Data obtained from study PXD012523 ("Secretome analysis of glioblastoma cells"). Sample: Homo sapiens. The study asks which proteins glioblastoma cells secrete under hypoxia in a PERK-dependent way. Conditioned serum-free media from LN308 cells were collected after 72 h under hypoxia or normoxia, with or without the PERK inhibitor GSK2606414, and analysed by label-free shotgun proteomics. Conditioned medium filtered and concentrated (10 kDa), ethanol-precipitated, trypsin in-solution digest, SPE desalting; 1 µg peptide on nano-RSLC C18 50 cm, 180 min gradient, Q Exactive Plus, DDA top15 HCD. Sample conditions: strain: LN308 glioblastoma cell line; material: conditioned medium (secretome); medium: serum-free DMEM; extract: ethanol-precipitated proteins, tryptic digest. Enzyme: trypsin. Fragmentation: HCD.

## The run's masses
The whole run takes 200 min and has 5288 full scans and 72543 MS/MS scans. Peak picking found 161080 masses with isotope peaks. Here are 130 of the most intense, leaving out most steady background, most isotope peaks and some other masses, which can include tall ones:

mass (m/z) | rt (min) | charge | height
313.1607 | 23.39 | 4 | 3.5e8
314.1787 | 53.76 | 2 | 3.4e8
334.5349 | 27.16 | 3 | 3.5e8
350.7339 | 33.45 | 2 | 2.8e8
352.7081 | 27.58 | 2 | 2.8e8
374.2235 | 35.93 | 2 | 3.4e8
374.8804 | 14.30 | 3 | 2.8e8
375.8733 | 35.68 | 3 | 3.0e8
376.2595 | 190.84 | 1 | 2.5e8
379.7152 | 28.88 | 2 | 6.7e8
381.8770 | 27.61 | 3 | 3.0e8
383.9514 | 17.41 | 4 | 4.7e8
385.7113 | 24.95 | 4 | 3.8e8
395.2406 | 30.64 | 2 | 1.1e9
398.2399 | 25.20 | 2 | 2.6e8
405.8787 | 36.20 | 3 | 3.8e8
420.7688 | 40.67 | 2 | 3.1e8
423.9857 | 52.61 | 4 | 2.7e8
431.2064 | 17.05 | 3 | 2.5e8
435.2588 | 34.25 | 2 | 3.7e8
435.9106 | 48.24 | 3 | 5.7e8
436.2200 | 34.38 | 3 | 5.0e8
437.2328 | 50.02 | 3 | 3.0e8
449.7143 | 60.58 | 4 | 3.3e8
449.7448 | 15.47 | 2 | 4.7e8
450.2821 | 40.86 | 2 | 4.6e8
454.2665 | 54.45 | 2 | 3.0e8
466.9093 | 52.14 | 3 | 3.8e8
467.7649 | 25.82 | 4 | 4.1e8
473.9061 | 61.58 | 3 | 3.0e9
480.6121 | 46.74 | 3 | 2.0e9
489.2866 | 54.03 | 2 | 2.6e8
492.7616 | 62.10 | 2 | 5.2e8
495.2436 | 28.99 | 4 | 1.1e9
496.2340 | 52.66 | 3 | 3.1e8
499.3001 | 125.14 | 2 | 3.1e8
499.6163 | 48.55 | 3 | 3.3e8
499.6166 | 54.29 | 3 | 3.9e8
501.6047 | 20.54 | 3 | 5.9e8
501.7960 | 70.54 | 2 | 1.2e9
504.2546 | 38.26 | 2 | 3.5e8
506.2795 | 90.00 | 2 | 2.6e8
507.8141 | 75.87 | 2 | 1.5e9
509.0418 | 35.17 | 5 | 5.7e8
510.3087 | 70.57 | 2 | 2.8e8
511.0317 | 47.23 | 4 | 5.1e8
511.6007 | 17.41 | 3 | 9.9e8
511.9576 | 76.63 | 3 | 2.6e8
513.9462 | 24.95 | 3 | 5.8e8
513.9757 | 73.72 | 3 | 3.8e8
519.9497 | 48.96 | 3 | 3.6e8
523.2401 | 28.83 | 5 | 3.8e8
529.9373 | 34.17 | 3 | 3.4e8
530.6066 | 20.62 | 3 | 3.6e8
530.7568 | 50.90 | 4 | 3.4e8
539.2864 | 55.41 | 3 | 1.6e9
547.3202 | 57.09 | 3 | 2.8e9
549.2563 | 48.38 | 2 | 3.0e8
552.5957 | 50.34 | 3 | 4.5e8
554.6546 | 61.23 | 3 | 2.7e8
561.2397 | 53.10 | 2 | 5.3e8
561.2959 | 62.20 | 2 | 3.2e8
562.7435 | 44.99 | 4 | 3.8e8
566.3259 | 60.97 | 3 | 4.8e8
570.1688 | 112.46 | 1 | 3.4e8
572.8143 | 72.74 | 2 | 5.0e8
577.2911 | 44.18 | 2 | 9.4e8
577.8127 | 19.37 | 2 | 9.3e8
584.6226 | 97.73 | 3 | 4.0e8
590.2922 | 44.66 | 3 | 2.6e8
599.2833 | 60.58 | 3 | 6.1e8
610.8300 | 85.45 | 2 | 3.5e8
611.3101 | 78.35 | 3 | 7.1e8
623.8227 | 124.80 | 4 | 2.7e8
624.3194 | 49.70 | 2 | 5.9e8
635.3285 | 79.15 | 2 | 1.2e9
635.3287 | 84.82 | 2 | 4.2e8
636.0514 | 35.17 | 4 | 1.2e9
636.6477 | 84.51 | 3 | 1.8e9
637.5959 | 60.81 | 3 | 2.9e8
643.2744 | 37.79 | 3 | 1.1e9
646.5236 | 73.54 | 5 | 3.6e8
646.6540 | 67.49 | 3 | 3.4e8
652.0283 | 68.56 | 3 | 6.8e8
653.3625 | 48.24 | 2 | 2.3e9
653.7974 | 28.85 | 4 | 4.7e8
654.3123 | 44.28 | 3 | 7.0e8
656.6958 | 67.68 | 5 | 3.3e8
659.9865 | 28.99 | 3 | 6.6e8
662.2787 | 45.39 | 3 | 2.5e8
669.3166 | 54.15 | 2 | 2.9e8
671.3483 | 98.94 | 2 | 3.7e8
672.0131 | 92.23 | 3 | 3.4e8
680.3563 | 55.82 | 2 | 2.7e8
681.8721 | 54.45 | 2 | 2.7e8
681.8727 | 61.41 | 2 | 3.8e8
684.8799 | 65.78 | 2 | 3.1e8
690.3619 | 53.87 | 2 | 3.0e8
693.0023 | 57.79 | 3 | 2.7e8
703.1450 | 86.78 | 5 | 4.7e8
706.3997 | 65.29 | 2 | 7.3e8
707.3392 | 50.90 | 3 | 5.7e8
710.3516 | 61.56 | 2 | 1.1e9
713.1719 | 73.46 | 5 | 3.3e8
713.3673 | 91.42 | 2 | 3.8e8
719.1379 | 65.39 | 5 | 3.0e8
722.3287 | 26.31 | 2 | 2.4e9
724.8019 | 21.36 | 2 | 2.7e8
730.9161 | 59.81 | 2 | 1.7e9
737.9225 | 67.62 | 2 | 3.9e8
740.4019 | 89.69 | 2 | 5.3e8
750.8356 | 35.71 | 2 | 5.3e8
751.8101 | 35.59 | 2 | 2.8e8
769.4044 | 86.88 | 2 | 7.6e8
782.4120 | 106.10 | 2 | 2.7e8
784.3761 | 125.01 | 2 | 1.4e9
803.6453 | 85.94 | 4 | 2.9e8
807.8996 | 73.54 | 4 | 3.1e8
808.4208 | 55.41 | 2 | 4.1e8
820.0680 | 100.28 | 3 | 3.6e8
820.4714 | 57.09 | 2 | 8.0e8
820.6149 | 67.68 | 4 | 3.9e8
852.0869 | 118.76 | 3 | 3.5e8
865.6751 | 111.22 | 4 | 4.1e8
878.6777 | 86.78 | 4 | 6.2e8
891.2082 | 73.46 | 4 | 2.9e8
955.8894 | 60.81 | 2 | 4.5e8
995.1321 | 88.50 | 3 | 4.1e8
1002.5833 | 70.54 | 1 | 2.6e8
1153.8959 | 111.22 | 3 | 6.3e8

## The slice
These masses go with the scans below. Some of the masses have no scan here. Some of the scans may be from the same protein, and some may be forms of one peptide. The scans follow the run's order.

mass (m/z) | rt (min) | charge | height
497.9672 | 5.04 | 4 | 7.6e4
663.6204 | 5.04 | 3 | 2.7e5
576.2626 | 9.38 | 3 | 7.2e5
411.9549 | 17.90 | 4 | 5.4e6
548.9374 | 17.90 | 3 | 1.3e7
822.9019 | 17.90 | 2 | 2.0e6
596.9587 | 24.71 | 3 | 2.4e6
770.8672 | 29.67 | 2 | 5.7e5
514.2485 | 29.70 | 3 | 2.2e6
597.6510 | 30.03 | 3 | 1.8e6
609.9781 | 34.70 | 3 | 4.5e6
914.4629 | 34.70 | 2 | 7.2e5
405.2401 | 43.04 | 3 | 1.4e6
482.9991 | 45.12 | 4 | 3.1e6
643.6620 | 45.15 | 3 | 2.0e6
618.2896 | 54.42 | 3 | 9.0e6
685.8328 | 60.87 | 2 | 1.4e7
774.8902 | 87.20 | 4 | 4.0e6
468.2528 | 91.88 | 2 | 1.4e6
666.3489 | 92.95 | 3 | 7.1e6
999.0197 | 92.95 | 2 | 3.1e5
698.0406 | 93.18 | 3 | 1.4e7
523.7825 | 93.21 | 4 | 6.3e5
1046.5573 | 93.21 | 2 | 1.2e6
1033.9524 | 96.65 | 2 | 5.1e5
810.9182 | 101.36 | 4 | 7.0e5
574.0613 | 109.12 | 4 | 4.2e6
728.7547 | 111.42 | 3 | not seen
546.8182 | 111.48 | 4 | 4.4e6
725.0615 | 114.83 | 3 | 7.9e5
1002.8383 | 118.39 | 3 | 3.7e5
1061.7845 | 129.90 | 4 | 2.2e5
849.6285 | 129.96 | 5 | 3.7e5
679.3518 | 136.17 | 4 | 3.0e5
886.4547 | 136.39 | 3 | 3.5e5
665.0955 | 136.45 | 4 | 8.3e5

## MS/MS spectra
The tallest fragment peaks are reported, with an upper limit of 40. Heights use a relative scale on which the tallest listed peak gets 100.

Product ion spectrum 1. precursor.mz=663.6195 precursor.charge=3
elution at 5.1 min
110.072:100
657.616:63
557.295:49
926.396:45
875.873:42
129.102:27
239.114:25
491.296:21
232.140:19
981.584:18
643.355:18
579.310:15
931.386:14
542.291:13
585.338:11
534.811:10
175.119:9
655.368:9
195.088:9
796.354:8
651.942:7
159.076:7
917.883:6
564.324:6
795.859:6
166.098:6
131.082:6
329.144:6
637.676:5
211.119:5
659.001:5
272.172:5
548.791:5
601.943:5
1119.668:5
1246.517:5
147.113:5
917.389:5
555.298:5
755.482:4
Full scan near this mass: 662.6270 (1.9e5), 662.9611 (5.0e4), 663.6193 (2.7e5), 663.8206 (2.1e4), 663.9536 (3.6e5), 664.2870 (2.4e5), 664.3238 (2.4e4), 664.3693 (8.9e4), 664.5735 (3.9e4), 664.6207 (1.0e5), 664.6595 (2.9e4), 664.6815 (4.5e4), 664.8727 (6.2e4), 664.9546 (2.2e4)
Candidate sequences:
* HTC(cam)TSRPHEC(cam)SFQEGR, 90%
Labelled peaks: 110.07 (Imm-H) | 657.62 (prec-H2O+++) | 926.40 (y15++) | 875.87 (y14++) | 239.11 (b2+) | 232.14 (y2+) | 175.12 (y1+) | 796.35 (y13++ iso1) | 917.88 (y15-NH3++) | 795.86 (y13++) | 211.12 (a2+) | 1246.52 (y10+) | 917.39 (y15-H2O++)

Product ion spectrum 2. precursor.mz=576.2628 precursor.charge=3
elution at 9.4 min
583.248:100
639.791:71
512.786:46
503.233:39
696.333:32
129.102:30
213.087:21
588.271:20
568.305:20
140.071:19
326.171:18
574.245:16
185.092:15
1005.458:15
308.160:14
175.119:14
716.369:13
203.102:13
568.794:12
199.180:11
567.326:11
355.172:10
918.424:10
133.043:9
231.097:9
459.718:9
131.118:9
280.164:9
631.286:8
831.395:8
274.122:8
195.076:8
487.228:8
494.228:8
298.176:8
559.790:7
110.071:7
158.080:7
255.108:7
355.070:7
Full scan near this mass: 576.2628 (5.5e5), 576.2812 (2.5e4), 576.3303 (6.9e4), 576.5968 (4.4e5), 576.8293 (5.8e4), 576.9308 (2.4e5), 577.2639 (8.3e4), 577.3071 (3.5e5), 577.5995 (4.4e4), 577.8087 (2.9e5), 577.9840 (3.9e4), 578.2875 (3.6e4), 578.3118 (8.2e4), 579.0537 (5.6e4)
Candidate sequences:
* LEEGYESAMKDYYK with an M+1 precursor, 55%
Labelled peaks: 503.23 (y8++) | 129.10 (y1-H2O+) | 588.27 (y4+) | 574.25 (b5-H2O+) | 1005.46 (y8+) | 918.42 (y7+) | 459.72 (y7++) | 494.23 (y8-H2O++)

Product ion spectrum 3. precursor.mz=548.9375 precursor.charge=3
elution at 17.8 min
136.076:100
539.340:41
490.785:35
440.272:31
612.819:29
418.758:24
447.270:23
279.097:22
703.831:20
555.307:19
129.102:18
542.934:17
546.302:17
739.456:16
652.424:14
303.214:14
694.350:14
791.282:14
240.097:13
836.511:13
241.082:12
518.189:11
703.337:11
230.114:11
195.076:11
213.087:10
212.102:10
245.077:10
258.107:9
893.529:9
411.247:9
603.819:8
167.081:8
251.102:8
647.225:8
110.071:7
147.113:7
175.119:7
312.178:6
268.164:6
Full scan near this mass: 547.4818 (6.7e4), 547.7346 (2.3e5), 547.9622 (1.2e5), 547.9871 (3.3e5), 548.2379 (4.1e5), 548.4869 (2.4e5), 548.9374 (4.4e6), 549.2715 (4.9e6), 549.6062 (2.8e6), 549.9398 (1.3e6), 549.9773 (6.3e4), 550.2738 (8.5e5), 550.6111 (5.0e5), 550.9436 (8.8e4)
Candidate sequences:
* QEYDESGPSIVHRK, 99%
Labelled peaks: 136.08 (Imm-Y) | 539.34 (y4+) | 490.79 (y9++) | 440.27 (y3+) | 612.82 (y11++) | 418.76 (y7++) | 447.27 (y8++) | 279.10 (internal YD) | 555.31 (y10++) | 129.10 (y1-H2O+) | 542.93 (prec-H2O+++) | 546.30 (y10-H2O++) | 739.46 (y6+) | 652.42 (y5+) | 303.21 (y2+) | 694.35 (y12++) | 791.28 (b7-H2O+) | 240.10 (b2-H2O+) | 836.51 (y7+) | 241.08 (b2-NH3+) | 518.19 (b4-H2O+) | 230.11 (a2+) | 245.08 (internal DE) | 258.11 (b2+) | 893.53 (y8+) | 603.82 (y11-H2O++) | 251.10 (internal YD-CO) | 647.23 (b5-H2O+) | 110.07 (Imm-H) | 147.11 (y1+)

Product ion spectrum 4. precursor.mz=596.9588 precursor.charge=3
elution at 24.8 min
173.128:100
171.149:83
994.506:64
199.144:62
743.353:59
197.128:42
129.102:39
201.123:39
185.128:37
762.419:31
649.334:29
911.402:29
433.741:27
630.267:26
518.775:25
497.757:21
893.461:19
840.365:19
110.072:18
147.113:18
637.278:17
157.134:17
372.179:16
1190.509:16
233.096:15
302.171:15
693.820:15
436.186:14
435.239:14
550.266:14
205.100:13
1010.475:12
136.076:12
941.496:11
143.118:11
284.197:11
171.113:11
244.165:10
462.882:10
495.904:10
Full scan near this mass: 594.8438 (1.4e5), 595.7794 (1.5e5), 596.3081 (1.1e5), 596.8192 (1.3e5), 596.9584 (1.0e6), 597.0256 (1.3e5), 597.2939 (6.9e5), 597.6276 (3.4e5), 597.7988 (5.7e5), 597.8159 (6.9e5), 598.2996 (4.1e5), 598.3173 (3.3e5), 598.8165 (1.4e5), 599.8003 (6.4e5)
Candidate sequences:
* VVVLM(cam)GSTSDLGHC(cam)EK, 25%
Labelled peaks: 171.15 (a2+) | 199.14 (b2+) | 743.35 (y6+) | 129.10 (y1-H2O+) | 630.27 (y5+) | 840.37 (y7-H2O+) | 110.07 (Imm-H) | 147.11 (y1+) | 372.18 (y6++) | 1190.51 (y11+) | 436.19 (y3+)

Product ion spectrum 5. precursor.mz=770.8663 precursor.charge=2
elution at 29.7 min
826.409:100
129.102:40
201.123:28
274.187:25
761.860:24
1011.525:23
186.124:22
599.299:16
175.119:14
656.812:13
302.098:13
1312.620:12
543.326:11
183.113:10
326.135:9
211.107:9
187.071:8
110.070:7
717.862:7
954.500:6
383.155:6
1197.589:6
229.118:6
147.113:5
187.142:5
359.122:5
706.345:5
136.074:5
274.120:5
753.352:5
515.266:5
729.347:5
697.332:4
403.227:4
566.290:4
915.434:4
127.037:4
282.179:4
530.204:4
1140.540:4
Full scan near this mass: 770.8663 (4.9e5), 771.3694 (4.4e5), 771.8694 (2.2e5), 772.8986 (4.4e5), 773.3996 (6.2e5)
Candidate sequences:
* EVDGEGKPYYEVR, 99%
Labelled peaks: 826.41 (y6+) | 201.12 (a2+) | 274.19 (y2+) | 761.86 (prec-H2O++) | 1011.53 (y8+) | 186.12 (internal GK) | 599.30 (y10++) | 175.12 (y1+) | 656.81 (y11++) | 302.10 (internal DGE) | 1312.62 (y11+) | 326.14 (b3-H2O+) | 211.11 (b2-H2O+) | 187.07 (internal GE) | 954.50 (y7+) | 383.16 (b4-H2O+) | 1197.59 (y10+) | 229.12 (b2+) | 359.12 (internal DGEG) | 706.35 (y12++) | 136.07 (Imm-Y) | 403.23 (y3+) | 566.29 (y4+) | 530.20 (b5+)

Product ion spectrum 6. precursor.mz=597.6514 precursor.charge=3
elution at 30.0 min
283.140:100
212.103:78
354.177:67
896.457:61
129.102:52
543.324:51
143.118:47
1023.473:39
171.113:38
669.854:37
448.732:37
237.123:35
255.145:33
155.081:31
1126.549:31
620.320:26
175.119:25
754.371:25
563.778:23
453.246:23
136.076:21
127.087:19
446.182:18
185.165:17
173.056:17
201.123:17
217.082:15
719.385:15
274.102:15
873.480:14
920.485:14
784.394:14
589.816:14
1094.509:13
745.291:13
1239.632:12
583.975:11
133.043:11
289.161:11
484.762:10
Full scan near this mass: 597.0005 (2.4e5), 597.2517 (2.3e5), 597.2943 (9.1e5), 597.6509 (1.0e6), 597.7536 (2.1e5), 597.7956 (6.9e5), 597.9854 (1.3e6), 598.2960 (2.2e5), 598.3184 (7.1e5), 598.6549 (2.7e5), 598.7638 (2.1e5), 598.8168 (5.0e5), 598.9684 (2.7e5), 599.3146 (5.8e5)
Candidate sequences:
* (+26)-AGGAAVVITEPEHTKER, 90%
Labelled peaks: 283.14 (b4+) | 212.10 (b3+) | 354.18 (b5+) | 896.46 (y7+) | 143.12 (internal AV-CO) | 171.11 (internal AV) | 669.85 (y11++) | 448.73 (y7++) | 255.15 (a4+) | 155.08 (b2+) | 1126.55 (y9+) | 620.32 (y10++) | 175.12 (y1+) | 563.78 (y9++) | 453.25 (b6+) | 127.09 (a2+) | 719.39 (y12++) | 1239.63 (y10+)

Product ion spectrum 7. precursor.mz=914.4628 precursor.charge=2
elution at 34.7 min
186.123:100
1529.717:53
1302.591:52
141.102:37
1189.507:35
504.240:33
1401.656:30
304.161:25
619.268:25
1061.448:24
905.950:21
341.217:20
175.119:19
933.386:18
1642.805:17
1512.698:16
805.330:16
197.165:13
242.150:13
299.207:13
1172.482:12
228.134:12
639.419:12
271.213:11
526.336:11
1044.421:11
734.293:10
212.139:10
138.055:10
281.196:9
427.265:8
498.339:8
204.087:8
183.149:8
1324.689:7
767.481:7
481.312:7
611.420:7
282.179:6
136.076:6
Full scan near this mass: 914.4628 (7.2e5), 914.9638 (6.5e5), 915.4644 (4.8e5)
Candidate sequences:
* (cam)-KIQVLQQQADDAEER, 85%
Labelled peaks: 186.12 (b1+) | 1529.72 (y13+) | 1302.59 (y11+) | 1189.51 (y10+) | 504.24 (y4+) | 1401.66 (y12+) | 304.16 (y2+) | 619.27 (y5+) | 1061.45 (y9+) | 905.95 (prec-NH3++) | 341.22 (internal IQV) | 175.12 (y1+) | 933.39 (y8+) | 1642.81 (y14+) | 1512.70 (y13-NH3+) | 805.33 (y7+) | 242.15 (internal IQ) | 299.21 (b2+) | 1172.48 (y10-NH3+) | 228.13 (internal QV) | 639.42 (b5+) | 271.21 (a2+) | 526.34 (b4+) | 1044.42 (y9-NH3+) | 734.29 (y6+) | 281.20 (b2-H2O+) | 427.27 (b3+) | 498.34 (a4+) | 1324.69 (b11+) | 767.48 (b6+) | 611.42 (a5+) | 282.18 (b2-NH3+)

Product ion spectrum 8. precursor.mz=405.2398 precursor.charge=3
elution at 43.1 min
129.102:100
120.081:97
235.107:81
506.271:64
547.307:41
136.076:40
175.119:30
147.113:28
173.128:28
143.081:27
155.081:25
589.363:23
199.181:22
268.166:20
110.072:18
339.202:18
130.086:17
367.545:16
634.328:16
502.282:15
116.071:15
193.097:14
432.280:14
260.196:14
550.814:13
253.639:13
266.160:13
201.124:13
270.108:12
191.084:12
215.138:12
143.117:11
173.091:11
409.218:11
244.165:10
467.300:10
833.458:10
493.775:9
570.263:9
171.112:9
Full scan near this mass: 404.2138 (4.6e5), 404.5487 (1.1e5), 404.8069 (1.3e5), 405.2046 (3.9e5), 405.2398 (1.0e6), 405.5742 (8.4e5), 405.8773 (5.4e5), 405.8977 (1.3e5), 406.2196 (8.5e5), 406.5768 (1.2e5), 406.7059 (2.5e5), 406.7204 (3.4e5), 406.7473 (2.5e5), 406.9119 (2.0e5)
Candidate sequences:
* LPGLAKQPSFR, 99%
Labelled peaks: 120.08 (Imm-F) | 506.27 (y4+) | 175.12 (y1+) | 268.17 (b3+) | 339.20 (internal PGLA) | 367.55 (y10+++) | 634.33 (y5+) | 502.28 (y9++) | 550.81 (y10++) | 253.64 (y4++) | 409.22 (y3+) | 467.30 (internal PGLAK) | 833.46 (y7+) | 493.78 (y9-NH3++)

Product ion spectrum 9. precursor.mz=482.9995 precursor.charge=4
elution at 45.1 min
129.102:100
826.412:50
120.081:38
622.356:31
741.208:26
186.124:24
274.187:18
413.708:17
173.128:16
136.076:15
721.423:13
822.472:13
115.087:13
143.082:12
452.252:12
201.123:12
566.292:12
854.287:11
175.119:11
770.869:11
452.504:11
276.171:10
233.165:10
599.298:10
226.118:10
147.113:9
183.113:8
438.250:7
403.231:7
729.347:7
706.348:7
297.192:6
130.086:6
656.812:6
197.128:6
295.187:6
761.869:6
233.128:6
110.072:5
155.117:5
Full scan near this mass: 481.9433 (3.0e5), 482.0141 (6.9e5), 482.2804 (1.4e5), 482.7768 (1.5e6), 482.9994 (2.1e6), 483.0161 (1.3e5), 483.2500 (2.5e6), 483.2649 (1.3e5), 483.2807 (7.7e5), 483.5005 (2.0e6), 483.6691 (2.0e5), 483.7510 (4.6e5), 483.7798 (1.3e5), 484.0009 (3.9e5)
Against scan 5, the neutral mass is about 388.25 Da heavier. The peaks in common include that scan's y1+, y2+, y3+, y4+, y6+, y10++, y11++ and y12++.
Candidate sequences:
* LFKEVDGEGKPYYEVR, 99%
Labelled peaks: 826.41 (y6+) | 120.08 (Imm-F) | 186.12 (b3-H2O++) | 274.19 (y2+) | 413.71 (y6++) | 136.08 (Imm-Y) | 566.29 (y4+) | 175.12 (y1+) | 770.87 (y13++) | 276.17 (internal FK) | 233.17 (a2+) | 599.30 (y10++) | 403.23 (y3+) | 706.35 (y12++) | 656.81 (y11++) | 761.87 (y13-H2O++)

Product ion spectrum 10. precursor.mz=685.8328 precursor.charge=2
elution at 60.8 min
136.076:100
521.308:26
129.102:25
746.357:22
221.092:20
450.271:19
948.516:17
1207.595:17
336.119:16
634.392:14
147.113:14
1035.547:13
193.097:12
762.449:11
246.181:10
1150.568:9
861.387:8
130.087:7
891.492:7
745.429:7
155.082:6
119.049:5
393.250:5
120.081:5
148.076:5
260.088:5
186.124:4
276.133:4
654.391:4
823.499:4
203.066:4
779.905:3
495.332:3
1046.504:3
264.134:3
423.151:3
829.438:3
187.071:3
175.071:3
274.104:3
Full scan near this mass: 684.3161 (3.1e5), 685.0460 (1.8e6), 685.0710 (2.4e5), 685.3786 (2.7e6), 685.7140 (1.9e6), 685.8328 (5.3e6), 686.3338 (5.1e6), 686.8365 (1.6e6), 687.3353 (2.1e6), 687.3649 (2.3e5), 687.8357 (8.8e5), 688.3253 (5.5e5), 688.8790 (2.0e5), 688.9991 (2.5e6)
Candidate sequences:
* YGDSGEQIAGFVK, 99%
Labelled peaks: 136.08 (Imm-Y) | 521.31 (y5+) | 129.10 (y1-H2O+) | 221.09 (b2+) | 450.27 (y4+) | 948.52 (y9+) | 1207.60 (y12+) | 336.12 (b3+) | 634.39 (y6+) | 147.11 (y1+) | 1035.55 (y10+) | 193.10 (a2+) | 762.45 (y7+) | 246.18 (y2+) | 1150.57 (y11+) | 130.09 (y1-NH3+) | 891.49 (y8+) | 745.43 (y7-NH3+) | 393.25 (y3+) | 120.08 (Imm-F) | 260.09 (internal GDS) | 276.13 (internal AGF) | 203.07 (internal DS) | 423.15 (b4+) | 187.07 (internal GE) | 175.07 (internal DS-CO) | 274.10 (internal SGE)

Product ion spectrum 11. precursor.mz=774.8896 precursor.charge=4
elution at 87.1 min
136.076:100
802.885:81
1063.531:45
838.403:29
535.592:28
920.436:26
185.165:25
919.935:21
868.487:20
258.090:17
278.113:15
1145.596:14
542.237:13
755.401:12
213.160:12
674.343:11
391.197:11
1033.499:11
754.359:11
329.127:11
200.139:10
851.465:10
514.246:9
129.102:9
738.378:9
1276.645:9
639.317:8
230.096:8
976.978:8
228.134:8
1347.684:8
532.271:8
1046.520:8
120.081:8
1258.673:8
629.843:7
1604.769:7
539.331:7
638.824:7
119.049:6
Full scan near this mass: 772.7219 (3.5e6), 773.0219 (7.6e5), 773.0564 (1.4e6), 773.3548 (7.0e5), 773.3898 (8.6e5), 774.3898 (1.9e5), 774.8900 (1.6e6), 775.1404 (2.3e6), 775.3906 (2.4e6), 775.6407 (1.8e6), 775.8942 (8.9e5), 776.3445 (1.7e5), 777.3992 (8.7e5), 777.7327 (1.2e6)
Candidate sequences:
* IVGNSGLNIYNLYAPC(cam)AGGVPSHFRYEK, 90%
Labelled peaks: 136.08 (Imm-Y) | 802.89 (y14++) | 1063.53 (y8+) | 838.40 (y15++) | 535.59 (y14+++) | 920.44 (y16++ iso1) | 185.17 (a2+) | 919.94 (y16++) | 868.49 (b9+) | 258.09 (internal PC(cam)) | 278.11 (internal YN) | 1145.60 (b11+) | 542.24 (internal PC(cam)AGGV) | 755.40 (b8+) | 213.16 (b2+) | 674.34 (y12++) | 391.20 (internal NIY) | 1033.50 (y18++) | 754.36 (y13++) | 329.13 (internal APC(cam)) | 200.14 (internal LN-CO) | 851.47 (b9-NH3+) | 129.10 (y1-H2O+) | 738.38 (b8-NH3+) | 1276.65 (y11+) | 230.10 (internal PC(cam)-CO) | 228.13 (internal LN) | 1347.68 (y12+) | 532.27 (y8++) | 120.08 (Imm-F) | 1258.67 (b12+) | 1604.77 (y14+) | 638.82 (y11++)

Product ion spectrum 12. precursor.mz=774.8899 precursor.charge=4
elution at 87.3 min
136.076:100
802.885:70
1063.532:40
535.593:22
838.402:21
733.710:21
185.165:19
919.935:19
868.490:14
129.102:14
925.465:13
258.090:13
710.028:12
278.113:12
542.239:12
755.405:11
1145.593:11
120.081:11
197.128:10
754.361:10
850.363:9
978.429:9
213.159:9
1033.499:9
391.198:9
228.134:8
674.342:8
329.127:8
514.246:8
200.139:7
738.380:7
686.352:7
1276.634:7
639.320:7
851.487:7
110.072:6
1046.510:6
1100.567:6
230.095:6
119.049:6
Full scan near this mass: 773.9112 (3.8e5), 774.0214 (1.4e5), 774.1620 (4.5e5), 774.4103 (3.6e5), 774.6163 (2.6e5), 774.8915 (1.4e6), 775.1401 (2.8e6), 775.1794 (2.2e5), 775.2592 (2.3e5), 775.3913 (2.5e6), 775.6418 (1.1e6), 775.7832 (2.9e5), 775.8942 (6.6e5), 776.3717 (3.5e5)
Same precursor as scan 11 and at about the same time. Recurring here: scan 11's y11+, y12++, y13++, y14++, y14+++, y15++, y16++ and y18++.
Candidate sequences:
* IVGNSGLNIYNLYAPC(cam)AGGVPSHFRYEK, 90%
Labelled peaks: 136.08 (Imm-Y) | 802.89 (y14++) | 1063.53 (y8+) | 535.59 (y14+++) | 838.40 (y15++) | 185.17 (a2+) | 919.94 (y16++) | 868.49 (b9+) | 129.10 (y1-H2O+) | 258.09 (internal PC(cam)) | 278.11 (internal YN) | 542.24 (internal PC(cam)AGGV) | 755.41 (b8+) | 1145.59 (b11+) | 120.08 (Imm-F) | 197.13 (internal VP) | 754.36 (y13++) | 213.16 (b2+) | 1033.50 (y18++) | 391.20 (internal NIY) | 228.13 (internal LN) | 674.34 (y12++) | 329.13 (internal APC(cam)) | 200.14 (internal LN-CO) | 738.38 (b8-NH3+) | 1276.63 (y11+) | 110.07 (Imm-H) | 1046.51 (y8-NH3+) | 230.10 (internal PC(cam)-CO)

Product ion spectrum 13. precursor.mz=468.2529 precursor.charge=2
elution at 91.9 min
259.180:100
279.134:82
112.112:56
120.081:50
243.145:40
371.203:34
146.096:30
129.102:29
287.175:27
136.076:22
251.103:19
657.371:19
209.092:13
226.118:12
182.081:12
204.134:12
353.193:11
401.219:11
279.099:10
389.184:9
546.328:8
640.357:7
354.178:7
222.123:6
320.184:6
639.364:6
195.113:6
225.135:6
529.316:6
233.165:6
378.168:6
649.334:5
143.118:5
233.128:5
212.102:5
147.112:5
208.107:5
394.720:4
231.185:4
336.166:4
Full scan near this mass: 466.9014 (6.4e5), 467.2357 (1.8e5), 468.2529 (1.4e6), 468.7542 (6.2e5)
Candidate sequences:
* (+26)-FLNKQPY, 80%
Labelled peaks: 259.18 (a2+) | 279.13 (y2+) | 120.08 (Imm-F) | 243.15 (internal NK) | 371.20 (internal NKQ) | 146.10 (a1+) | 287.18 (b2+) | 136.08 (Imm-Y) | 657.37 (b5+) | 226.12 (internal QP) | 182.08 (y1+) | 401.22 (b3+) | 389.18 (y3-H2O+) | 320.18 (b5-H2O++) | 639.36 (b5-H2O+) | 529.32 (b4+) | 649.33 (y5+)

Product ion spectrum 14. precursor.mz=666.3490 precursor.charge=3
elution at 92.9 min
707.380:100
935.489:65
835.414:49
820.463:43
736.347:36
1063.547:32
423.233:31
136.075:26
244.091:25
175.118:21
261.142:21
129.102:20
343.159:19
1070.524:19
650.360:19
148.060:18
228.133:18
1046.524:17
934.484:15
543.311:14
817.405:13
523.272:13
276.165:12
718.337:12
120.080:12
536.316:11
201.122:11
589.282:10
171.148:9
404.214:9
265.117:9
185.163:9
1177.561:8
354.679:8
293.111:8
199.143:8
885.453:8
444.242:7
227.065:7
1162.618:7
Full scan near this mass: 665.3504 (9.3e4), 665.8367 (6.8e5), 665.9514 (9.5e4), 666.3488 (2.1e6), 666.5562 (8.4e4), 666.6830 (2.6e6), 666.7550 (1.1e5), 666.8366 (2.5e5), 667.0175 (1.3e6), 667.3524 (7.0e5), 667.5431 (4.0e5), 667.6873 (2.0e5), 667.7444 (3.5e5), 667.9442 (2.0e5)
Candidate sequences:
* YEKDTVVVQDLGNIFTR, 99%
Labelled peaks: 707.38 (y6+) | 935.49 (y8+) | 835.41 (b7+) | 820.46 (y7+) | 736.35 (b6+) | 1063.55 (y9+) | 423.23 (y3+) | 136.08 (Imm-Y) | 244.09 (internal QD) | 175.12 (y1+) | 343.16 (internal VQD) | 650.36 (y5+) | 228.13 (internal VQ) | 1046.52 (y9-NH3+) | 934.48 (b8+) | 817.41 (b7-H2O+) | 523.27 (y9-H2O++) | 276.17 (y2+) | 718.34 (b6-H2O+) | 120.08 (Imm-F) | 536.32 (y4+) | 201.12 (internal TV) | 589.28 (b10++) | 171.15 (internal VV-CO) | 265.12 (a2+) | 1177.56 (b10+) | 293.11 (b2+) | 199.14 (internal VV) | 444.24 (internal KDTV) | 1162.62 (y10+)

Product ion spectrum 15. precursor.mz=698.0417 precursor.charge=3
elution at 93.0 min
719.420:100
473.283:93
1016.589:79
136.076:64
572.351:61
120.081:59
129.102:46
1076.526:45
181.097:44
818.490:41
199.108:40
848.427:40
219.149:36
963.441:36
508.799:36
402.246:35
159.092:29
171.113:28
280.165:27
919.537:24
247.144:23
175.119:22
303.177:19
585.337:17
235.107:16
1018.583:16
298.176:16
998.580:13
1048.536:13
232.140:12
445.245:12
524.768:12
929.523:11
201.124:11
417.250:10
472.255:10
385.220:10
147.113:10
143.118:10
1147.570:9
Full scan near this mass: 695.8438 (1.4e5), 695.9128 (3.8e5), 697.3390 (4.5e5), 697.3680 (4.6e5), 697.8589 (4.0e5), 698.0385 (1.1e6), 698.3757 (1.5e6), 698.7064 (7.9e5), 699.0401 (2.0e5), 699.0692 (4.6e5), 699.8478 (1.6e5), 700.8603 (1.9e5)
Candidate sequences:
* IKAEYEGDGIPTVFVAVAGR, 98%
Labelled peaks: 719.42 (y7+) | 473.28 (y5+) | 1016.59 (y10+) | 136.08 (Imm-Y) | 572.35 (y6+) | 120.08 (Imm-F) | 1076.53 (b10+) | 181.10 (internal PT-H2O) | 818.49 (y8+) | 199.11 (internal PT) | 219.15 (internal VF-CO) | 963.44 (b9+) | 508.80 (y10++) | 402.25 (y4+) | 171.11 (internal GI) | 280.17 (internal PTV-H2O) | 919.54 (y9+) | 247.14 (internal VF) | 175.12 (y1+) | 303.18 (y3+) | 585.34 (y12-NH3++) | 298.18 (internal PTV) | 998.58 (y10-H2O+) | 1048.54 (a10+) | 232.14 (y2+) | 445.25 (internal PTVF) | 201.12 (internal TV) | 417.25 (internal VFVA) | 385.22 (y4-NH3+) | 143.12 (internal GI-CO)

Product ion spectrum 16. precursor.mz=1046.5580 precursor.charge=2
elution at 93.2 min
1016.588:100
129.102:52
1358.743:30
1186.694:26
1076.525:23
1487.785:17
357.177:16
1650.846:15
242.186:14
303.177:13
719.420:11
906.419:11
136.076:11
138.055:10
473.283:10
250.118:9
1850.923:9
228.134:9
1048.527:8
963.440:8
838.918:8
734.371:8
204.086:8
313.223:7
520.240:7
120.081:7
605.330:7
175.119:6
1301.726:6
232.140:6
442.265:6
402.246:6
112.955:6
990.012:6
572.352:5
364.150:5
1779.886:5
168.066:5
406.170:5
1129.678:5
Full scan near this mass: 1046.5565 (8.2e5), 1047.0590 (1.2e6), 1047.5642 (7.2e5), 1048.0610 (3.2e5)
The same neutral mass as scan 15, in a different charge state and at about the same time. The peaks in common include scan 15's y1+, y2+, y3+, y4+, y5+, y6+, y7+ and y10+.
Candidate sequences:
* IKAEYEGDGIPTVFVAVAGR, 99%
Labelled peaks: 1016.59 (y10+) | 1358.74 (y14+) | 1186.69 (y12+) | 1076.53 (b10+) | 1487.79 (y15+) | 1650.85 (y16+) | 242.19 (b2+) | 303.18 (y3+) | 719.42 (y7+) | 906.42 (b8+) | 136.08 (Imm-Y) | 473.28 (y5+) | 1850.92 (y18+) | 228.13 (internal VAG) | 1048.53 (a10+) | 963.44 (b9+) | 734.37 (b6+) | 313.22 (b3+) | 120.08 (Imm-F) | 605.33 (b5+) | 175.12 (y1+) | 1301.73 (y13+) | 232.14 (y2+) | 442.27 (b4+) | 402.25 (y4+) | 990.01 (y19++) | 572.35 (y6+) | 364.15 (internal AEY) | 1779.89 (y17+) | 1129.68 (y11+)

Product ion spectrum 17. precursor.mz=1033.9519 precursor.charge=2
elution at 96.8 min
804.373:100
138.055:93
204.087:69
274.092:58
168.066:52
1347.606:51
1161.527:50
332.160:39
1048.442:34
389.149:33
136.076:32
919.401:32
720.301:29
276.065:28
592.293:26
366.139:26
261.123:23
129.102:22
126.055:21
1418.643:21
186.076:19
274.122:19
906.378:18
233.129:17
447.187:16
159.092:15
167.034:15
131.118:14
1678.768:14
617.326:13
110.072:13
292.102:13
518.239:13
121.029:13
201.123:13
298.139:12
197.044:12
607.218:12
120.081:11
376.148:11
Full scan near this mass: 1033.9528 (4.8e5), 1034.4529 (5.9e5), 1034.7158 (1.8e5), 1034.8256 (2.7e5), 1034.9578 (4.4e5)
Candidate sequences:
* IC(cam)DPYAWLEDPDSEQTK, 99%
Labelled peaks: 804.37 (y7+) | 1347.61 (y11+) | 1161.53 (y10+) | 332.16 (internal PYA) | 1048.44 (y9+) | 389.15 (b3+) | 136.08 (Imm-Y) | 919.40 (y8+) | 720.30 (b6+) | 276.07 (internal C(cam)D) | 592.29 (y5+) | 261.12 (internal PY) | 129.10 (y1-H2O+) | 1418.64 (y12+) | 274.12 (b2+) | 906.38 (b7+) | 233.13 (internal PY-CO) | 447.19 (internal DPYA) | 159.09 (Imm-W) | 1678.77 (y14+) | 518.24 (internal PYAW) | 376.15 (internal DPY)

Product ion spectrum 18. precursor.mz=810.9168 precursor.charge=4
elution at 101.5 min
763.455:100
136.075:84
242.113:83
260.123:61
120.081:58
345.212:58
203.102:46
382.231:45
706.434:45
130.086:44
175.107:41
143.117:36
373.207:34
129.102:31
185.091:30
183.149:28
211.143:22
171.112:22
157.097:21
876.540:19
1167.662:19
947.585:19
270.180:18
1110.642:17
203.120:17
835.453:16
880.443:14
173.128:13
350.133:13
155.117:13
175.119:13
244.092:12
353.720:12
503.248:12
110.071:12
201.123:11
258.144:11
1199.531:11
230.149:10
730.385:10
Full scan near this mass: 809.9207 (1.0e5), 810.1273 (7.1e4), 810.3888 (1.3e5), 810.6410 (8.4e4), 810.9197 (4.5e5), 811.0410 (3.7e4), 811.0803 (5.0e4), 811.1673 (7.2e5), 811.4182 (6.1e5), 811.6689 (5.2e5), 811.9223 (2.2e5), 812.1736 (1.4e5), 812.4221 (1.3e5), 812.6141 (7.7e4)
Candidate sequences:
* TTGIVMDSGDGVTHTVPIYEGYALPH(cam)AILR, 35%
Labelled peaks: 763.46 (y6+) | 136.08 (Imm-Y) | 242.11 (b3-H2O+) | 260.12 (b3+) | 345.21 (a4+) | 203.10 (b2+) | 382.23 (y6++) | 175.11 (a2+) | 143.12 (internal GI-CO) | 373.21 (b4+) | 129.10 (internal GV-CO) | 185.09 (b2-H2O+) | 183.15 (internal PI-CO) | 211.14 (internal PI) | 171.11 (internal GI) | 157.10 (internal GV) | 876.54 (y7+) | 1167.66 (y10+) | 947.59 (y8+) | 270.18 (internal GIV) | 1110.64 (y9+) | 835.45 (y14++) | 173.13 (internal VT-CO) | 350.13 (internal YEG) | 175.12 (y1+) | 503.25 (internal PIYE) | 110.07 (Imm-H) | 201.12 (internal VT) | 258.14 (internal GVT) | 730.39 (y12++)

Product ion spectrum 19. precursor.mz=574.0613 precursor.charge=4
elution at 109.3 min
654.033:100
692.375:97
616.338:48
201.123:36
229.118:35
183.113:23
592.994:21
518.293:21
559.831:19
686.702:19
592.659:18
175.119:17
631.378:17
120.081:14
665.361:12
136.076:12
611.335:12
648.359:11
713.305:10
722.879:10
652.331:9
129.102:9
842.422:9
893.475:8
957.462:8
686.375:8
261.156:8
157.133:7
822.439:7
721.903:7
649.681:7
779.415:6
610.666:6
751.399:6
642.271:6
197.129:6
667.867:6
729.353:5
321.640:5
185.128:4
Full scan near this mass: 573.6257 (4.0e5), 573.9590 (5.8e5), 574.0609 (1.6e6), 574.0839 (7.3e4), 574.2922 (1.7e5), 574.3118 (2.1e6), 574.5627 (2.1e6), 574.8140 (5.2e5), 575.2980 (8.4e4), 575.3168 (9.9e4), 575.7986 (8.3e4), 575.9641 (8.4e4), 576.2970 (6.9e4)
Candidate sequences:
* LDLAGRDLTDYLM(cam)KILTER, 15%
* LDLAGRDLTDYLMK(cam)ILTER, 10%
Labelled peaks, assuming the first: 201.12 (a2+) | 229.12 (b2+) | 518.29 (y4+) | 175.12 (y1+) | 631.38 (y5+) | 136.08 (Imm-Y)

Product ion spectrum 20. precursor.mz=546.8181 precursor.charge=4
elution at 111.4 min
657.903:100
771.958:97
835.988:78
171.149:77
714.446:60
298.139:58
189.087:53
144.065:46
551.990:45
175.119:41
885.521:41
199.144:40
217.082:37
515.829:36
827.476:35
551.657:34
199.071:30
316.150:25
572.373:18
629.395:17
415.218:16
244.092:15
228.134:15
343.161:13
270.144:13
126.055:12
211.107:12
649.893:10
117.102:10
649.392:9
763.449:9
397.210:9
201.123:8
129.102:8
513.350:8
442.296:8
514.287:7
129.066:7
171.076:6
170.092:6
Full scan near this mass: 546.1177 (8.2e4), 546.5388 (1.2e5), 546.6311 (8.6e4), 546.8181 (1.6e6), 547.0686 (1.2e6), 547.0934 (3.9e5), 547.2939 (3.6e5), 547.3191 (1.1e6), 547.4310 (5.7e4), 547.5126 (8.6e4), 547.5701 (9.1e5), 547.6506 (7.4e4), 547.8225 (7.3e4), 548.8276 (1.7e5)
Candidate sequences:
* DTVVVQDLGNIFTRLPLKR, 99%
Labelled peaks: 657.90 (y11++) | 771.96 (y13++) | 835.99 (y14++) | 171.15 (internal VV-CO) | 714.45 (y12++) | 298.14 (b3-H2O+) | 189.09 (a2+) | 175.12 (y1+) | 885.52 (y15++) | 199.14 (internal VV) | 217.08 (b2+) | 515.83 (y8++) | 827.48 (y14-NH3++) | 199.07 (b2-H2O+) | 316.15 (b3+) | 572.37 (y9++) | 629.40 (y10++) | 415.22 (b4+) | 244.09 (internal QD) | 228.13 (internal VQ) | 343.16 (internal VQD) | 649.89 (y11-NH3++ iso1) | 649.39 (y11-NH3++) | 763.45 (y13-NH3++) | 397.21 (b4-H2O+) | 201.12 (internal TV) | 513.35 (y4+) | 442.30 (y7++) | 514.29 (b5+)

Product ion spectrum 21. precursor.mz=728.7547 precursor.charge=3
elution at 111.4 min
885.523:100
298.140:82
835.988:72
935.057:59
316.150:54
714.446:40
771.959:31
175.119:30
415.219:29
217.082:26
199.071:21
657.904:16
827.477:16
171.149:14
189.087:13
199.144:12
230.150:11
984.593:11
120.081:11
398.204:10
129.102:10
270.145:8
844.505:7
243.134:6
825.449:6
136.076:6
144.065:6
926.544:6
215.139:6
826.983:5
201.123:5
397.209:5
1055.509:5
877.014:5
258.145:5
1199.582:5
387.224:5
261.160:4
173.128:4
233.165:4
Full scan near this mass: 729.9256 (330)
Same neutral mass as scan 20, at another charge and at about the same time. Recurring here: that scan's b3+, b4+, y1+, y11++, y12++, y13++, y14++ and y15++.
Candidate sequences:
* DTVVVQDLGNIFTRLPLKR, 90%
Labelled peaks: 885.52 (y15++) | 298.14 (b3-H2O+) | 835.99 (y14++) | 935.06 (y16++) | 316.15 (b3+) | 714.45 (y12++) | 771.96 (y13++) | 175.12 (y1+) | 415.22 (b4+) | 217.08 (b2+) | 199.07 (b2-H2O+) | 657.90 (y11++) | 827.48 (y14-NH3++) | 171.15 (internal VV-CO) | 189.09 (a2+) | 199.14 (internal VV) | 984.59 (y17++) | 120.08 (Imm-F) | 926.54 (y16-NH3++) | 826.98 (y14-H2O++) | 201.12 (internal TV) | 397.21 (b4-H2O+) | 877.01 (y15-NH3++) | 387.22 (a4+) | 261.16 (internal IF) | 173.13 (internal TV-CO) | 233.17 (internal IF-CO)

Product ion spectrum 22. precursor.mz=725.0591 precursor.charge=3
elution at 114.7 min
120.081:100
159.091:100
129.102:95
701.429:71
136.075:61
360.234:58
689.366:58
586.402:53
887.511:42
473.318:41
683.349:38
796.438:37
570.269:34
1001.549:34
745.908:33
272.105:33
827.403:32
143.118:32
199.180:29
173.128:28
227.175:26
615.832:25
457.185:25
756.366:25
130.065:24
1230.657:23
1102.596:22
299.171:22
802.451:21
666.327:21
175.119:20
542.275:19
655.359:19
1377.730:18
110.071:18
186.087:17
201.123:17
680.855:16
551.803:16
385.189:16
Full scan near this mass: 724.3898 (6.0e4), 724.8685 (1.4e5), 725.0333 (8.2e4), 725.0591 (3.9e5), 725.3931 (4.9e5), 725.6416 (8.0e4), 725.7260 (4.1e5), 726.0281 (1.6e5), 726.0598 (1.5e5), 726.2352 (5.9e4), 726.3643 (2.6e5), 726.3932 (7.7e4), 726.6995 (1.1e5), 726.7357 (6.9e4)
Candidate sequences:
* C(pyrocam)KGQLLIFGATNWDLIGRK, 70%
Labelled peaks: 120.08 (Imm-F) | 159.09 (Imm-W) | 129.10 (y1-H2O+) | 701.43 (y6+) | 360.23 (y3+) | 689.37 (y12++) | 586.40 (y5+) | 887.51 (y7+) | 473.32 (y4+) | 683.35 (b6+) | 796.44 (b7+) | 570.27 (b5+) | 1001.55 (y8+) | 745.91 (y13++) | 272.11 (b2+) | 199.18 (internal LL-CO) | 227.18 (internal LL) | 615.83 (y11++) | 457.19 (b4+) | 1230.66 (y11+) | 1102.60 (y9+) | 299.17 (internal GQL) | 802.45 (y14++) | 666.33 (b6-NH3+) | 542.28 (a5+) | 655.36 (a6+) | 1377.73 (y12+) | 186.09 (internal GQ) | 680.86 (y12-NH3++) | 551.80 (y9++)

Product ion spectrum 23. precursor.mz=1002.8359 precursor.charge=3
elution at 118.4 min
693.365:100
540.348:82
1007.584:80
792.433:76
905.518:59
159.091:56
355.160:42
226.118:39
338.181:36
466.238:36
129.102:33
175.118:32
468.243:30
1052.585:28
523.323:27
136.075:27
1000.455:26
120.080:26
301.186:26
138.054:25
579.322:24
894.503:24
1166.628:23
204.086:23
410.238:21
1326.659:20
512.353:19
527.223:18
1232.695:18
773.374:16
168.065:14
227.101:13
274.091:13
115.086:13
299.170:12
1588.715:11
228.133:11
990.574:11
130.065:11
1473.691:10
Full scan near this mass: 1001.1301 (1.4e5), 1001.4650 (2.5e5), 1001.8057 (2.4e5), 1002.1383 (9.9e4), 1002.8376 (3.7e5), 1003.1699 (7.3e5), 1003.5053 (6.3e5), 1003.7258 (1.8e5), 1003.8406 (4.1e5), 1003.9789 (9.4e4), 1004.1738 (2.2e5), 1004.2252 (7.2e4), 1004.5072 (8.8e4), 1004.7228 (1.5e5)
Candidate sequences:
* KALNIPEQLPQWDM(ox)C(cam)NFLVNLQYR, 99%
Labelled peaks: 693.37 (y5+) | 540.35 (b5+) | 1007.58 (b9+) | 792.43 (y6+) | 905.52 (y7+) | 159.09 (Imm-W) | 355.16 (internal PEQ) | 226.12 (internal PQ) | 338.18 (y2+) | 466.24 (y3+) | 175.12 (y1+) | 468.24 (internal IPEQ) | 1052.59 (y8+) | 523.32 (b5-NH3+) | 136.08 (Imm-Y) | 1000.46 (y15++) | 120.08 (Imm-F) | 579.32 (y4+) | 894.50 (b8+) | 1166.63 (y9+) | 410.24 (b4-NH3+) | 1326.66 (y10+) | 512.35 (a5+) | 527.22 (internal PQWD) | 1232.70 (b11+) | 227.10 (internal PE) | 299.17 (internal ALN) | 1588.72 (y12+) | 228.13 (internal LN) | 1473.69 (y11+)

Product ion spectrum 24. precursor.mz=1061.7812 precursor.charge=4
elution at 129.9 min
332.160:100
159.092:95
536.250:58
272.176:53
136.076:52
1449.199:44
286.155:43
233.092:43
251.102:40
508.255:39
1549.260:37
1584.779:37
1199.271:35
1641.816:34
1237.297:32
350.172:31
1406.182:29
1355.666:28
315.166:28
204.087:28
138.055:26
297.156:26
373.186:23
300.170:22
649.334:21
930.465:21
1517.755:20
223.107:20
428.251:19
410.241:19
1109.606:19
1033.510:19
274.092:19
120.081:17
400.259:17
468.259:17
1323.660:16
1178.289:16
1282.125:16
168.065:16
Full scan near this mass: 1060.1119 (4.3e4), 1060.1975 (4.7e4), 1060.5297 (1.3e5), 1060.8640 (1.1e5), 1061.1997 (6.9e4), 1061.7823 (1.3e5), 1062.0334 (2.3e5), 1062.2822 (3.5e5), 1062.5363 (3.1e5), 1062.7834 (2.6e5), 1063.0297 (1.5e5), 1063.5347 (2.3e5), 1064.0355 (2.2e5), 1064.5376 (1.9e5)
Candidate sequences:
* YSVWIGGSILASLSTFQQM(ox)WISKQEYDESGPSIVHRK, 90%
Labelled peaks: 332.16 (b3-H2O+) | 159.09 (Imm-W) | 536.25 (b4+) | 272.18 (internal WI-CO) | 136.08 (Imm-Y) | 1449.20 (y24++) | 286.16 (internal VW) | 233.09 (b2-H2O+) | 251.10 (b2+) | 508.26 (a4+) | 1549.26 (y26++) | 1584.78 (y27++) | 1199.27 (y32+++) | 350.17 (b3+) | 315.17 (internal IGGS) | 373.19 (internal SVW) | 300.17 (internal WI) | 649.33 (b5+) | 930.47 (y16++) | 223.11 (a2+) | 410.24 (y7-NH3++) | 1109.61 (y10+) | 120.08 (Imm-F)

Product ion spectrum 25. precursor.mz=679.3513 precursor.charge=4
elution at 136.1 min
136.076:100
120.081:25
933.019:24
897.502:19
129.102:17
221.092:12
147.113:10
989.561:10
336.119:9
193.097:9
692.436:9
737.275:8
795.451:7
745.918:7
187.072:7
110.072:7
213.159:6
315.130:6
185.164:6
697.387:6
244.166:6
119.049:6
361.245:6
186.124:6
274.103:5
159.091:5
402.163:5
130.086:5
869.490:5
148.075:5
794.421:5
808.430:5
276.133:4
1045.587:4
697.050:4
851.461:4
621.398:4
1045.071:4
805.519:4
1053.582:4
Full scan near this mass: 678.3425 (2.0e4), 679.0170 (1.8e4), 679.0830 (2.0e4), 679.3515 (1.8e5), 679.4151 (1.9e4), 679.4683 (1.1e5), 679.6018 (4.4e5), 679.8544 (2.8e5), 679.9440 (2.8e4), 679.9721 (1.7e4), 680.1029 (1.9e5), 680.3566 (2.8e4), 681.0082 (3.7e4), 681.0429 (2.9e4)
Against scan 10, this peptide measures about 1343.73 Da heavier. Recurring here: that scan's b2+, b3+ and y1+.
Candidate sequences:
* YGDSGEQIAGFVKEFSH(cam)IAFLTIK, 55%
* YGDSGEQIAGFVK(cam)EFSHIAFLTIK, 15%
* YGDSGEQIAGFVKE(cam)FSHIAFLTIK, 5%
Labelled peaks, assuming the first: 136.08 (Imm-Y) | 120.08 (Imm-F) | 933.02 (y16++) | 897.50 (y15++) | 129.10 (y1-H2O+) | 221.09 (b2+) | 147.11 (y1+) | 989.56 (y17++) | 336.12 (b3+) | 193.10 (a2+) | 692.44 (y6+) | 737.28 (b7+) | 795.45 (y13++) | 745.92 (y12++) | 187.07 (internal GE) | 110.07 (Imm-H) | 315.13 (internal GEQ) | 361.25 (y3+) | 274.10 (internal SGE) | 402.16 (internal SGEQ) | 130.09 (y1-NH3+) | 276.13 (internal AGF) | 621.40 (y5+) | 1045.07 (y18-NH3++) | 805.52 (y7+) | 1053.58 (y18++)

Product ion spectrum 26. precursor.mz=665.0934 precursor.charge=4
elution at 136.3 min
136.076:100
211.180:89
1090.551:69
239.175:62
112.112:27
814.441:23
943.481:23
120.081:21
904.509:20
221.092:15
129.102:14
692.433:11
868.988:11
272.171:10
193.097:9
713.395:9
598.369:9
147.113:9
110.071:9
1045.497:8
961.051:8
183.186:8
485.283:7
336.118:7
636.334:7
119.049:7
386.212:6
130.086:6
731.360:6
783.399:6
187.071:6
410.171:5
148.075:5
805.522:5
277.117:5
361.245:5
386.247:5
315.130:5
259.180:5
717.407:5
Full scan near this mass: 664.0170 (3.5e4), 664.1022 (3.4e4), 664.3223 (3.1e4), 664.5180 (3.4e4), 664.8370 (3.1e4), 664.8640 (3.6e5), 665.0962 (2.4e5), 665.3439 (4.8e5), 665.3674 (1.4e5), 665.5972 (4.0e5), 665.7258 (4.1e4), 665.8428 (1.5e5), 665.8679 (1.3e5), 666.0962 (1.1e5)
Relative to scan 10, this peptide measures about 1286.69 Da heavier. Shared peaks include that scan's b2+, b3+ and y1+.
Candidate sequences:
* YGDSGEQIAGFVKEFSHIAFLTIK, 90%
Labelled peaks: 136.08 (Imm-Y) | 120.08 (Imm-F) | 904.51 (y16++) | 221.09 (b2+) | 129.10 (y1-H2O+) | 692.43 (y6+) | 868.99 (y15++) | 193.10 (a2+) | 147.11 (y1+) | 110.07 (Imm-H) | 961.05 (y17++) | 336.12 (b3+) | 130.09 (y1-NH3+) | 805.52 (y7+) | 361.25 (y3+) | 315.13 (internal GEQ) | 717.41 (y12++)

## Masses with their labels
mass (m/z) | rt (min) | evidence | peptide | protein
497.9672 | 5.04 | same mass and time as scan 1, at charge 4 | HTC(cam)TSRPHEC(cam)SFQEGR | PLXNA3
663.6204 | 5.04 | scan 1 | HTC(cam)TSRPHEC(cam)SFQEGR | PLXNA3
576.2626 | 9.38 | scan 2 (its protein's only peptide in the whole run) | LEEGYESAMKDYYK with an M+1 precursor (uncertain) | DNAH9, if the peptide is right (rests on one peptide)
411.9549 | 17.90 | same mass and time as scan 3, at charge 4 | QEYDESGPSIVHRK | ACTG1 (or a close relative)
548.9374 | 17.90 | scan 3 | QEYDESGPSIVHRK | ACTG1 (or a close relative)
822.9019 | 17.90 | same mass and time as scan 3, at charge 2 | QEYDESGPSIVHRK | ACTG1 (or a close relative)
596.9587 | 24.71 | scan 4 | VVVLM(cam)GSTSDLGHC(cam)EK (only a guess) | PAICS, if the peptide is right
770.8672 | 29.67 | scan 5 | EVDGEGKPYYEVR | DPP3
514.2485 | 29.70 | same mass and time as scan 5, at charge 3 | EVDGEGKPYYEVR | DPP3
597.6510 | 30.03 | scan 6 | (+26)-AGGAAVVITEPEHTKER | RCC2
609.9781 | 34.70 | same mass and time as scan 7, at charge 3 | (cam)-KIQVLQQQADDAEER | TPM3 (or a close relative)
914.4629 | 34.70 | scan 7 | (cam)-KIQVLQQQADDAEER | TPM3 (or a close relative)
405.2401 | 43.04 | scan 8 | LPGLAKQPSFR | CTSA
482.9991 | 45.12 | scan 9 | LFKEVDGEGKPYYEVR | DPP3
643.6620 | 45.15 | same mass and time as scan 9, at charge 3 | LFKEVDGEGKPYYEVR | DPP3
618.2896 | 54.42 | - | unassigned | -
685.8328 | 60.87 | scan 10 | YGDSGEQIAGFVK | CTSA
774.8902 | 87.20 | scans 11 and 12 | IVGNSGLNIYNLYAPC(cam)AGGVPSHFRYEK | CTSA
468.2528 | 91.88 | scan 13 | (+26)-FLNKQPY (uncertain) | CTSA, if the peptide is right
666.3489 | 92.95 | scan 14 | YEKDTVVVQDLGNIFTR | CTSA
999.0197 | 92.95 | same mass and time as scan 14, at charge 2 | YEKDTVVVQDLGNIFTR | CTSA
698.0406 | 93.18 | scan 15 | IKAEYEGDGIPTVFVAVAGR | PAICS
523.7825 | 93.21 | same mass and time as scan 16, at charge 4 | IKAEYEGDGIPTVFVAVAGR | PAICS
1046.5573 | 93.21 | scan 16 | IKAEYEGDGIPTVFVAVAGR | PAICS
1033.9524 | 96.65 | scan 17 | IC(cam)DPYAWLEDPDSEQTK | PREP
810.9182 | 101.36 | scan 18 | TTGIVMDSGDGVTHTVPIYEGYALPH(cam)AILR (only a guess) | ACTG1 (or a close relative), if the peptide is right
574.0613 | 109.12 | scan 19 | LDLAGRDLTDYLM(cam)KILTER (only a guess) | ACTG1 (or a close relative), if the peptide is right
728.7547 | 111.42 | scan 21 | DTVVVQDLGNIFTRLPLKR | CTSA
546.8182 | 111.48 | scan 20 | DTVVVQDLGNIFTRLPLKR | CTSA
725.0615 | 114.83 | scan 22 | C(pyrocam)KGQLLIFGATNWDLIGRK (uncertain) | RCC2, if the peptide is right
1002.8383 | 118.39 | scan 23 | KALNIPEQLPQWDM(ox)C(cam)NFLVNLQYR | CTSA
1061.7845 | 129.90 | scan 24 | YSVWIGGSILASLSTFQQM(ox)WISKQEYDESGPSIVHRK | ACTG1 (or a close relative)
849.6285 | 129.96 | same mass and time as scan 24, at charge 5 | YSVWIGGSILASLSTFQQM(ox)WISKQEYDESGPSIVHRK | ACTG1 (or a close relative)
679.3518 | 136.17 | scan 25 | YGDSGEQIAGFVKEFSH(cam)IAFLTIK (uncertain) | CTSA, if the peptide is right
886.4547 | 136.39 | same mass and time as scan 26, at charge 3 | YGDSGEQIAGFVKEFSHIAFLTIK | CTSA
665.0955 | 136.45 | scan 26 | YGDSGEQIAGFVKEFSHIAFLTIK | CTSA

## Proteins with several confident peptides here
- Scans 3 and 24: 2 peptides of Actin, cytoplasmic 2 (ACTG1, P63261). These scans cover residues 337-373 of its 375 residues. Each could also come from a close relative. Scans 18 and 19 may belong here too.
- Scans 5 and 9: 2 peptides of Dipeptidyl peptidase 3 (DPP3, Q9NY33). These scans cover residues 200-215 of its 737 residues.
- Scans 8, 10, 11, 12, 14, 20, 21, 23 and 26: 7 peptides of Lysosomal protective protein (CTSA, P10619). These scans cover residues 38-48, 266-312, 348-371 and 430-453 of its 480 residues. Scans 13 and 25 may belong here too.